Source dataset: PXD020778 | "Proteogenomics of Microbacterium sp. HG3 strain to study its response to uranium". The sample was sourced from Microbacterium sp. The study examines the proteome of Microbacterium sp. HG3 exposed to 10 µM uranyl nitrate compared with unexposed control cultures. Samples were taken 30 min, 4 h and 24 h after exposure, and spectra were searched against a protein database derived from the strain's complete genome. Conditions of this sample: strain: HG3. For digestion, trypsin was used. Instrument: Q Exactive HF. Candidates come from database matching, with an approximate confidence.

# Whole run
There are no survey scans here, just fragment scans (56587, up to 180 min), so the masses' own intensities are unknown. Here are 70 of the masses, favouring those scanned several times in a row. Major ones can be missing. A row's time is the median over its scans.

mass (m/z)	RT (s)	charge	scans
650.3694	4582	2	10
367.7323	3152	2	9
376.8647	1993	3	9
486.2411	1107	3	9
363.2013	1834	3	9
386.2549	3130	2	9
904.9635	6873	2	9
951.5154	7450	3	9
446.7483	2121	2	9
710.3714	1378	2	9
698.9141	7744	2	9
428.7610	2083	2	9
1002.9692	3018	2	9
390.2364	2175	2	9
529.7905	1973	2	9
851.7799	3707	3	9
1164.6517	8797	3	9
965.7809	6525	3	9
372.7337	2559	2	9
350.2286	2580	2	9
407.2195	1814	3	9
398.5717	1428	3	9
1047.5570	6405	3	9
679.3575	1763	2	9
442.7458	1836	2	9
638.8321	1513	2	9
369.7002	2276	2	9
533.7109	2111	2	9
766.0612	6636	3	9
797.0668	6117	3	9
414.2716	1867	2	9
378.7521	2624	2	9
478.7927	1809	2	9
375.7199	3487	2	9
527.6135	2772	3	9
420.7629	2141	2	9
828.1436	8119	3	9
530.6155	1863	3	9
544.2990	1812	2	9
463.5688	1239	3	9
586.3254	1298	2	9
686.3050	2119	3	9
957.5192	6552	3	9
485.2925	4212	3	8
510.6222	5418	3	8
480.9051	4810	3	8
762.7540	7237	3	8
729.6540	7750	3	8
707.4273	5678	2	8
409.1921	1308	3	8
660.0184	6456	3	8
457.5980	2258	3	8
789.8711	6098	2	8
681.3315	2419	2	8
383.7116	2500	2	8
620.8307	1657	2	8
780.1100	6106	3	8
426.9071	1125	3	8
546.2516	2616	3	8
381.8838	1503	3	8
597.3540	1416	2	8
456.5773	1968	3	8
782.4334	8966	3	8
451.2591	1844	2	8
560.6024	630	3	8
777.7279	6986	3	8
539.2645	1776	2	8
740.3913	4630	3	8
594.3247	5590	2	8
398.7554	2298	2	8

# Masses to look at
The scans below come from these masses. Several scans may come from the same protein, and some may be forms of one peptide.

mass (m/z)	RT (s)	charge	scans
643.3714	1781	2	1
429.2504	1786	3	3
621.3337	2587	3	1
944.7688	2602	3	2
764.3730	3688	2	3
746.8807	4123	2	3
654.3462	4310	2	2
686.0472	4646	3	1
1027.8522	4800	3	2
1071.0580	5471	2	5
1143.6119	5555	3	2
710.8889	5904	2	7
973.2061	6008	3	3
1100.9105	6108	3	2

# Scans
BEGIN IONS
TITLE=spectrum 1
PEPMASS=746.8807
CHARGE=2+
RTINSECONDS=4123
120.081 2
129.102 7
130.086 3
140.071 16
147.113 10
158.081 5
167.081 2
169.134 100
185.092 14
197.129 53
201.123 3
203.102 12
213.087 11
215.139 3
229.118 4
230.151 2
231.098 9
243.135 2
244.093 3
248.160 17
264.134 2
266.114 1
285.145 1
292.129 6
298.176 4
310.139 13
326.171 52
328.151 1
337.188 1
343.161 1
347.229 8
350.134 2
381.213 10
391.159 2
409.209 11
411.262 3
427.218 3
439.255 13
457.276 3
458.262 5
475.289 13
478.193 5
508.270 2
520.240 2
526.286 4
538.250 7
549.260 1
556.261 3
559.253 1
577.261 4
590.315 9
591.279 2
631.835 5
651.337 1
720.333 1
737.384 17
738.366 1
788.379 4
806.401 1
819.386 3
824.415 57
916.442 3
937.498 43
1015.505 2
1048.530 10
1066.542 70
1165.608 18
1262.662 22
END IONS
Assignment: ETPVELSFDQVTK (prob. 0.99)
From: Transcription termination/antitermination protein NusG (nusG, A0AAJ5SHC6, Microbacterium maritypicum)
Fragment annotation: y1 147.113 | y2 248.160 | y3 347.229 | y4 475.289 | y5 590.315 | y6 737.384 | y7 824.415 | y8 937.498 | y9 1066.542 | y10 1165.608 | y11 1262.662 | y11^2 631.835 | b2 231.098 | b3 328.151 | b4 427.218 | b5 556.261 | y1-H2O 129.102 | y1-NH3 130.086 | y2-H2O 230.151 | y4-H2O 457.276 | y4-NH3 458.262 | y7-H2O 806.401 | y9-H2O 1048.530 | b2-H2O 213.087 | b3-H2O 310.139 | b4-H2O 409.209 | b5-H2O 538.250 | b6-H2O 651.337 | a2 203.102 | precursor-NH3^2 738.366 | int PV-CO 169.134 | int PV 197.129 | int LS 201.123 | int EL-CO 215.139 | int VE 229.118 | int EL 243.135 | int DQ 244.093 | int TPV 298.176 | int PVE 326.171 | int DQV 343.161 | int SFD 350.134 | int FDQ 391.159 | int PVEL 439.255 | int SFDQ 478.193 | int PVELS 526.286 | Imm-F 120.081

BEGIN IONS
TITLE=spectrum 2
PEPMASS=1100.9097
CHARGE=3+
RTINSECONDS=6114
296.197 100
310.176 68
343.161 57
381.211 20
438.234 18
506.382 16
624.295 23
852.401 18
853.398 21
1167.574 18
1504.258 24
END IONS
Assignment: VPVPTGSIVDLTLITDRENLTVDEVNEAYK (prob. 0.60)
From: Type I glyceraldehyde-3-phosphate dehydrogenase (gap, A0ACD4B9X8, Microbacterium maritypicum), if the peptide is right
Fragment annotation: y2 310.176 | y3 381.211 | y5 624.295 | y7 852.401 | b3 296.197 | int EVN 343.161

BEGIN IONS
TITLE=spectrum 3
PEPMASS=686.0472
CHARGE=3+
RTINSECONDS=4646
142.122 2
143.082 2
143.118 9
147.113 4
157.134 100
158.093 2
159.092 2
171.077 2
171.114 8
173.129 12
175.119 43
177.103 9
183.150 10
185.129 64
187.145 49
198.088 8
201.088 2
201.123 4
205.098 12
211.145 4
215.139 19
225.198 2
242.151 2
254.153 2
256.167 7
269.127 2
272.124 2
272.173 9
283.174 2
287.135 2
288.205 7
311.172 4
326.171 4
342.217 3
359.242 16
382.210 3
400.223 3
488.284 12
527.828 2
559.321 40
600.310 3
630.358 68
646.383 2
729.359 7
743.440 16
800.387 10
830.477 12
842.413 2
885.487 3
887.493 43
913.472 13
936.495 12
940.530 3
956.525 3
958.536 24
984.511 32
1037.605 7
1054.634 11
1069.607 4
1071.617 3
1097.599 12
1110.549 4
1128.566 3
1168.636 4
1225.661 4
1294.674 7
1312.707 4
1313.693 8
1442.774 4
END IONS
Assignment: ALAGSLDREALAGSLAAEALR at M+1 (prob. 0.99)
Fragment annotation: y1 175.119 | y2 288.205 | y3 359.242 | y4 488.284 | y5 559.321 | y6 630.358 | y7 743.440 | y8 830.477 | y9 887.493 | y10 958.536 | y11 1071.617 | b2 185.129 | b3 256.167 | b5 400.223 | b9 913.472 | b10 984.511 | b11 1097.599 | b12 1168.636 | b13 1225.661 | y1-NH3 158.093 | y3-NH3 342.217 | y10-H2O 940.530 | b5-H2O 382.210 | b14-H2O 1294.674 | a2 157.134 | a9 885.487 | a10 956.525 | a11 1069.607 | int AA 143.082 | int SL-CO 173.129 | int EA 201.088 | int SL 201.123 | int LAG 242.151 | int AAE 272.124

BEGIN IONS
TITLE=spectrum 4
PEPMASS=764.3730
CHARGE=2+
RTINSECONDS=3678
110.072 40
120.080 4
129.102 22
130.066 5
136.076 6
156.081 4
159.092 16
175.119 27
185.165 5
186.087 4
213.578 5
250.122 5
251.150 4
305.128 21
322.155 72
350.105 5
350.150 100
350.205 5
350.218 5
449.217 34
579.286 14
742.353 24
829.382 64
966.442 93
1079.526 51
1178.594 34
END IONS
Assignment: WYVIHSYAGFER (prob. 0.99)
From: Transcription termination/antitermination protein NusG (nusG, A0AAJ5SHC6, Microbacterium maritypicum)
Fragment annotation: y1 175.119 | y5 579.286 | y6 742.353 | y7 829.382 | y8 966.442 | y9 1079.526 | y10 1178.594 | b2 350.150 | b3 449.217 | a2 322.155 | int IH 251.150 | int VIH 350.218 | Imm-H 110.072 | Imm-F 120.080 | Imm-Y 136.076 | Imm-W 159.092

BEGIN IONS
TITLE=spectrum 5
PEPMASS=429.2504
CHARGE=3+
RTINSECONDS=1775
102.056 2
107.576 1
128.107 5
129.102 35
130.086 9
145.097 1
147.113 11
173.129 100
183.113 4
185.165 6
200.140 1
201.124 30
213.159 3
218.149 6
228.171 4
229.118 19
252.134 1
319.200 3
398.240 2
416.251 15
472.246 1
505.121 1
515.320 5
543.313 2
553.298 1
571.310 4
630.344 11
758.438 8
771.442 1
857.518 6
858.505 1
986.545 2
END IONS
Assignment: SLVEVKDVPTAK (prob. 0.99)
From: Transcription termination/antitermination protein NusG (nusG, A0AAJ5SHC6, Microbacterium maritypicum)
Fragment annotation: y1 147.113 | y2 218.149 | y3 319.200 | y4 416.251 | y5 515.320 | y6 630.344 | y7 758.438 | y8 857.518 | y9 986.545 | y10^2 543.313 | b2 201.124 | y1-H2O 129.102 | y1-NH3 130.086 | y2-H2O 200.140 | y4-H2O 398.240 | b2-H2O 183.113 | a2 173.129 | int LV-CO 185.165 | int LV 213.159 | int VK 228.171 | int VE 229.118 | Imm-E 102.056

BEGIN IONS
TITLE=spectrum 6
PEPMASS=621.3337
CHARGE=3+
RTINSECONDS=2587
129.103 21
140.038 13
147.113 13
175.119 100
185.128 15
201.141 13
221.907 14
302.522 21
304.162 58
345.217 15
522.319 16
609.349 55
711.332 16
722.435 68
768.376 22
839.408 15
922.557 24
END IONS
Assignment: ARDEPAAGATSLLSPHLR (prob. 0.90)
Fragment annotation: y1 175.119 | y4 522.319 | y5 609.349 | y6 722.435 | y8 922.557 | b7 711.332 | b8 768.376 | b9 839.408

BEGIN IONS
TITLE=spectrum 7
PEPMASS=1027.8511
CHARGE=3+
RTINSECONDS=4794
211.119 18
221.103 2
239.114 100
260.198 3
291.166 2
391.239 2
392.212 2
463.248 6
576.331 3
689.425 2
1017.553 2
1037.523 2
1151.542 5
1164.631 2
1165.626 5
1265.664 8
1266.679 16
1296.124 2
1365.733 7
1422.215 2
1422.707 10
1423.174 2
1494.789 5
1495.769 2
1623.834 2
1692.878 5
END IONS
Assignment: HTPGVTGFVGNAHNPTPLRFEEAFNMLK (prob. 0.60)
From: Transcription termination/antitermination protein NusG (nusG, A0AAJ5SHC6, Microbacterium maritypicum), if the peptide is right
Fragment annotation: y2 260.198 | y3 391.239 | y12 1494.789 | y14 1692.878 | y26^2 1422.215 | b2 239.114 | b2-H2O 221.103 | a2 211.119
Further peaks fit a co-eluting peptide: ADGSTEEVTFDNVIIATGSK [z=2] - y3 291.166 | y4 392.212 | y5 463.248 | y10 1017.553 | y11 1164.631

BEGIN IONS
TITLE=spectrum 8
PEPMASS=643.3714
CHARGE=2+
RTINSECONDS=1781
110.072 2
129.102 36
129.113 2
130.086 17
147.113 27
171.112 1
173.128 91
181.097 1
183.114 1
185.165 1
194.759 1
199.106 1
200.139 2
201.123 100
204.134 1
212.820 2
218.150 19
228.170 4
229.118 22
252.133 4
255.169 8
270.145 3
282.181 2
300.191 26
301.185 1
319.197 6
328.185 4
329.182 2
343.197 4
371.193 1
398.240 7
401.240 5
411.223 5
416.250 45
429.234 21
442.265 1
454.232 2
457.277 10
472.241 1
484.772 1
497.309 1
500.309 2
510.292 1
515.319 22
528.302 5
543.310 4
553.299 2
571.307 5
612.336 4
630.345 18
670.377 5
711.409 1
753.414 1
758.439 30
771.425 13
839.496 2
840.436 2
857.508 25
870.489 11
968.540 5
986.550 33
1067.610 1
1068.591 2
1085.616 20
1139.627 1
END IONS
Same neutral mass as scan 5, at another charge and at about the same time. The peaks in common include that scan's y3, y4, y5, y6, y7, y8, y9 and y10^2.
Assignment: SLVEVKDVPTAK (prob. 0.99)
From: Transcription termination/antitermination protein NusG (nusG, A0AAJ5SHC6, Microbacterium maritypicum)
Fragment annotation: y1 147.113 | y2 218.150 | y3 319.197 | y4 416.250 | y5 515.319 | y6 630.345 | y7 758.439 | y8 857.508 | y9 986.550 | y10 1085.616 | y10^2 543.310 | b2 201.123 | b3 300.191 | b4 429.234 | b5 528.302 | b7 771.425 | b8 870.489 | b10 1068.591 | b11 1139.627 | y1-H2O 129.102 | y1-NH3 130.086 | y2-H2O 200.139 | y3-H2O 301.185 | y4-H2O 398.240 | y5-H2O 497.309 | y6-H2O 612.336 | y8-H2O 839.496 | y9-H2O 968.540 | y9-H2O^2 484.772 | y10-H2O 1067.610 | b2-H2O 183.114 | b3-H2O 282.181 | b4-H2O 411.223 | b5-H2O 510.292 | b7-H2O 753.414 | a2 173.128 | a4 401.240 | a5 500.309 | int PT-CO 171.112 | int PT-H2O 181.097 | int PT 199.106 | int VK 228.170 | int VE 229.118 | int PTA-H2O 252.133 | int PTA 270.145 | int VEV 328.185 | int VKD 343.197 | int VKDV 442.265 | int EVKD 472.241

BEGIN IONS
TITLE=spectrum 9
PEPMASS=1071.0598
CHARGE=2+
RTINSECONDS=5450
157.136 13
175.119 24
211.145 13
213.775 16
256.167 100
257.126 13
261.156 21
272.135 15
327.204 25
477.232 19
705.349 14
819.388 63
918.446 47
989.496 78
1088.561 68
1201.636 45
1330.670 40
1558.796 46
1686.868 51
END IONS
Assignment: AALAQGADLEIVAVNDLTDNK (prob. 0.50); else AALAQGADIEIVAVNDLTDNK (prob. 0.50)
From: Type I glyceraldehyde-3-phosphate dehydrogenase (gap, A0ACD4B9X8, Microbacterium maritypicum)
Fragment annotation, taking the likeliest candidate: y2 261.156 | y4 477.232 | y6 705.349 | y7 819.388 | y8 918.446 | y9 989.496 | y10 1088.561 | y11 1201.636 | y12 1330.670 | y14 1558.796 | y16 1686.868 | b3 256.167 | b4 327.204 | int AQG 257.126

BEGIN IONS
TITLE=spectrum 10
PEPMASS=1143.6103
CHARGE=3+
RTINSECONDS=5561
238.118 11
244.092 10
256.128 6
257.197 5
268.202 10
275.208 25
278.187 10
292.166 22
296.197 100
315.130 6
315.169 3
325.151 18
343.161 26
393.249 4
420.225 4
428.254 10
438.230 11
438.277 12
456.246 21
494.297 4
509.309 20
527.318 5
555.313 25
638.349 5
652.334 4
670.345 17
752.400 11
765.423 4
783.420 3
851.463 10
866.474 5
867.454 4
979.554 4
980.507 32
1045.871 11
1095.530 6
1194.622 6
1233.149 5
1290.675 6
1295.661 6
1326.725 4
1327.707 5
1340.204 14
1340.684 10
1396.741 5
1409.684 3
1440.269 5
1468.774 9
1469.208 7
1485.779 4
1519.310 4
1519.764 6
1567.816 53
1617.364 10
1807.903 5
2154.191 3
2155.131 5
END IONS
Assignment: VPVPTGSIVDLTLITDRENLTVDEVNEAYKK (prob. 0.90)
From: Type I glyceraldehyde-3-phosphate dehydrogenase (gap, A0ACD4B9X8, Microbacterium maritypicum)
Fragment annotation: y2 275.208 | y3 438.277 | y4 509.309 | y6 752.400 | y7 851.463 | y8 980.507 | y9 1095.530 | y11 1295.661 | y15 1807.903 | b3 296.197 | b4 393.249 | b5 494.297 | b7 638.349 | y2-H2O 257.197 | b3-H2O 278.187 | a3 268.202 | int PTG-H2O 238.118 | int EN 244.092 | int PTG 256.128 | int YK 292.166 | int NEA 315.130 | int EVN-H2O 325.151 | int EVN 343.161 | int PTGSI 456.246 | int PTGSIV 555.313

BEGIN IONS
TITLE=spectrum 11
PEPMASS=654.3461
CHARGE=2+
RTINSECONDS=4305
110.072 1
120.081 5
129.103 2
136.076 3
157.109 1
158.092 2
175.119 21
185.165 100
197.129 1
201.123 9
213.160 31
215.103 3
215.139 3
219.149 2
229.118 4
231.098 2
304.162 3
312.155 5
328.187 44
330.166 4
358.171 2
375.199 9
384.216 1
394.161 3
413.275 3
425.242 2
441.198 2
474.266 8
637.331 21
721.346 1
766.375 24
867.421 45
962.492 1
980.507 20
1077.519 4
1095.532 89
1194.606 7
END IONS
Assignment: LVDLTEYVAER (prob. 0.99)
From: Type I glyceraldehyde-3-phosphate dehydrogenase (gap, A0ACD4B9X8, Microbacterium maritypicum)
Fragment annotation: y1 175.119 | y2 304.162 | y3 375.199 | y4 474.266 | y5 637.331 | y6 766.375 | y7 867.421 | y8 980.507 | y9 1095.532 | y10 1194.606 | b2 213.160 | b3 328.187 | y1-H2O 157.109 | y1-NH3 158.092 | y3-NH3 358.171 | y8-H2O 962.492 | y9-H2O 1077.519 | a2 185.165 | int LT-H2O 197.129 | int DL-CO 201.123 | int VD 215.103 | int LT 215.139 | int DL 229.118 | int TE 231.098 | int DLT-H2O 312.155 | int DLT 330.166 | int TEY 394.161 | Imm-Y 136.076

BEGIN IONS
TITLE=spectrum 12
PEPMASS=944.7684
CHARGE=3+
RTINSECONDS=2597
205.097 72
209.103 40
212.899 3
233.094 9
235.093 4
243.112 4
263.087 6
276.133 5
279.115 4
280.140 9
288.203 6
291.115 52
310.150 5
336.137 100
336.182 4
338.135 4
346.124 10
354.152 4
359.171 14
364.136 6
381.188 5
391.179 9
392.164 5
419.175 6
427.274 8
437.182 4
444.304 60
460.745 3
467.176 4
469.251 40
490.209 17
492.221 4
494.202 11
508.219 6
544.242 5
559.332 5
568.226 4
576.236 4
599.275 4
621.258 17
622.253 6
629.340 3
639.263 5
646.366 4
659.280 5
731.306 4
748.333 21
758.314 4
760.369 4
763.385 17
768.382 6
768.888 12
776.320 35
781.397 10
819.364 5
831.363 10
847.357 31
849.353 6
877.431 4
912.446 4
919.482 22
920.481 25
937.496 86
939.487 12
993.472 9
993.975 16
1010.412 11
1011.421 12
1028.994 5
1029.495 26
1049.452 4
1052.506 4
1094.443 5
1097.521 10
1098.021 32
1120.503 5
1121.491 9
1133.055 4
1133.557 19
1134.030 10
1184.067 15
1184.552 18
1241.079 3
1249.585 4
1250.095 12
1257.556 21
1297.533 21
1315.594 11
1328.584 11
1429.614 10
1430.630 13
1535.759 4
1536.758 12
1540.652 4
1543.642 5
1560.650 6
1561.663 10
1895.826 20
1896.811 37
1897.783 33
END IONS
Assignment: GFMMTAHAYTADQNLQDGPHSDLRR (prob. 0.99)
From: Type I glyceraldehyde-3-phosphate dehydrogenase (gap, A0ACD4B9X8, Microbacterium maritypicum)
Fragment annotation: y3 444.304 | y4 559.332 | y5 646.366 | y8 937.496 | y8^2 469.251 | y13 1535.759 | y13^2 768.382 | y17^2 993.472 | y18^2 1028.994 | y19^2 1097.521 | b2 205.097 | b3 336.137 | b4 467.176 | b5 568.226 | b6 639.263 | b7 776.320 | b8 847.357 | b9 1010.412 | b12 1297.533 | y3-NH3 427.274 | y5-NH3 629.340 | y8-H2O 919.482 | b6-H2O 621.258 | b7-H2O 758.314 | a8 819.364 | int AH 209.103 | int MT 233.094 | int MM-CO 235.093 | int MM 263.087 | int FM 279.115 | int AHA 280.140 | int TAH 310.150 | int MMT-H2O 346.124 | int MMT 364.136 | int TAHA 381.188 | y8-H2O isotope 920.481 | y17^2 isotope 993.975 | b9 isotope 1011.421

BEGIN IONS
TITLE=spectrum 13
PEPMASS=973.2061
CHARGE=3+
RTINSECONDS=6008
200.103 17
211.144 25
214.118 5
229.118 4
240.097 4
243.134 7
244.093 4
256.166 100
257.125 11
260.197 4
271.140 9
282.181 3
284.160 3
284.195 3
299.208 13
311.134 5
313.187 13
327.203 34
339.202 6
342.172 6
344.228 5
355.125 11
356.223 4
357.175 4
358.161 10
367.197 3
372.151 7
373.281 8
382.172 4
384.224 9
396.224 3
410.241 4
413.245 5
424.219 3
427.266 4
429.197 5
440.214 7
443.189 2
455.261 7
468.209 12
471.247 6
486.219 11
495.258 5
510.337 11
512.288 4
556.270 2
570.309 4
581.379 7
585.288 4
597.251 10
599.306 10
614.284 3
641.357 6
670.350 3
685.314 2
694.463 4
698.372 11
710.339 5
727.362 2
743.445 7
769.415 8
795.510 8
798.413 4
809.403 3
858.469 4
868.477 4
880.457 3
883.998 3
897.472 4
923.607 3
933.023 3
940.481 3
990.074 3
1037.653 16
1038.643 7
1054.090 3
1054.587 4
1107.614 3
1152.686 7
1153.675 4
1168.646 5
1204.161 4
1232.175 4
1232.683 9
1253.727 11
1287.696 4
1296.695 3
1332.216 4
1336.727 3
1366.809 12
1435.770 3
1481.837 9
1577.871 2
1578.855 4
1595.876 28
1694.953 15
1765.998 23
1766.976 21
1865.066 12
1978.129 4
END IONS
Assignment: AALAQGADLEIVAVNDLTDNKTLAHLLK (prob. 0.50); else AALAQGADIEIVAVNDLTDNKTLAHLLK (prob. 0.50)
From: Type I glyceraldehyde-3-phosphate dehydrogenase (gap, A0ACD4B9X8, Microbacterium maritypicum)
Fragment annotation, taking the likeliest candidate: y2 260.197 | y3 373.281 | y4 510.337 | y5 581.379 | y6 694.463 | y7 795.510 | y8 923.607 | y9 1037.653 | y10 1152.686 | y11 1253.727 | y12 1366.809 | y13 1481.837 | y14 1595.876 | y15 1694.953 | y16 1765.998 | y17 1865.066 | y17^2 933.023 | y18 1978.129 | y19^2 1054.090 | y23^2 1232.175 | b3 256.166 | b4 327.203 | b5 455.261 | b6 512.288 | b10 940.481 | y14-H2O 1577.871 | y14-NH3 1578.855 | y24-NH3^2 1287.696 | b6-NH3 495.258 | a4 299.208 | a5 427.266 | int AQ 200.103 | int VN 214.118 | int DL 229.118 | int LE 243.134 | int GAD 244.093 | int AQG 257.125 | int LAQ 313.187 | int GADL 357.175 | int DLE 358.161 | int QGAD 372.151 | int ALAQ 384.224 | int ADLE 429.197 | int DLEI 471.247 | y19^2 isotope 1054.587 | y23^2 isotope 1232.683

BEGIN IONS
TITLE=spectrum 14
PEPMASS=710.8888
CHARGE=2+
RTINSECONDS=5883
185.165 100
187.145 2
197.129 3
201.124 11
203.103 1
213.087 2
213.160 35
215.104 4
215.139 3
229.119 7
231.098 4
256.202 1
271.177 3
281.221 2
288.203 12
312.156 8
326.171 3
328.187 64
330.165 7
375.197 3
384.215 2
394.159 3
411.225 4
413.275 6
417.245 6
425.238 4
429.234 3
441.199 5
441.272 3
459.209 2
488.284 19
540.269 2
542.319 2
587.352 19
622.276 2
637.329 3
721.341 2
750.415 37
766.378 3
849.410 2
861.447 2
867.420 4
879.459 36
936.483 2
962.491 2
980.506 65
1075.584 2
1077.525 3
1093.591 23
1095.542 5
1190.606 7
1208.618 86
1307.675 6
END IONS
Assignment: LVDLTEYVAERL (prob. 0.50); else LVDLTEYVAERI (prob. 0.50)
From: Type I glyceraldehyde-3-phosphate dehydrogenase (gap, A0ACD4B9X8, Microbacterium maritypicum)
Fragment annotation, taking the likeliest candidate: y2 288.203 | y3 417.245 | y4 488.284 | y5 587.352 | y6 750.415 | y7 879.459 | y8 980.506 | y9 1093.591 | y10 1208.618 | y11 1307.675 | b2 213.160 | b3 328.187 | b4 441.272 | b5 542.319 | y2-NH3 271.177 | y7-H2O 861.447 | y8-H2O 962.491 | y9-H2O 1075.584 | y10-H2O 1190.606 | a2 185.165 | a4 413.275 | int LT-CO 187.145 | int LT-H2O 197.129 | int DL-CO 201.124 | int TE-CO 203.103 | int TE-H2O 213.087 | int VD 215.104 | int LT 215.139 | int DL 229.119 | int TE 231.098 | int DLT-H2O 312.156 | int DLT 330.165 | int TEY 394.159 | int VDLT 429.234 | int DLTE 459.209

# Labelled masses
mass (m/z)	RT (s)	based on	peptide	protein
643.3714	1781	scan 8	SLVEVKDVPTAK	nusG
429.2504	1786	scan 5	SLVEVKDVPTAK	nusG
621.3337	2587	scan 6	ARDEPAAGATSLLSPHLR	-
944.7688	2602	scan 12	GFMMTAHAYTADQNLQDGPHSDLRR	gap
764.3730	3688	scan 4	WYVIHSYAGFER	nusG
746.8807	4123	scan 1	ETPVELSFDQVTK	nusG
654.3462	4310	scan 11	LVDLTEYVAER	gap
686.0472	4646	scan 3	ALAGSLDREALAGSLAAEALR at M+1	-
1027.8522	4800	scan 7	HTPGVTGFVGNAHNPTPLRFEEAFNMLK (uncertain)	nusG, if the peptide is right
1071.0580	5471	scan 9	AALAQGADLEIVAVNDLTDNK (I or L uncertain)	gap
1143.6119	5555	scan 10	VPVPTGSIVDLTLITDRENLTVDEVNEAYKK	gap
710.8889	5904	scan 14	LVDLTEYVAERL (I or L uncertain)	gap
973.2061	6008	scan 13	AALAQGADLEIVAVNDLTDNKTLAHLLK (I or L uncertain)	gap
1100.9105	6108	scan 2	VPVPTGSIVDLTLITDRENLTVDEVNEAYK (uncertain)	gap, if the peptide is right

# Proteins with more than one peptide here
- Scans 1, 4, 5 and 8: 3 peptides of Transcription termination/antitermination protein NusG (nusG, A0AAJ5SHC6, Microbacterium maritypicum). These scans cover residues 158-169, 262-273 and 333-345 of its 347 residues. Scan 7 may belong here too.
- Scans 9, 10, 11, 12, 13 and 14: 6 peptides of Type I glyceraldehyde-3-phosphate dehydrogenase (gap, A0ACD4B9X8, Microbacterium maritypicum). These scans cover residues 20-47, 174-198, 235-265 and 325-336 of its 336 residues. Scan 2 may belong here too.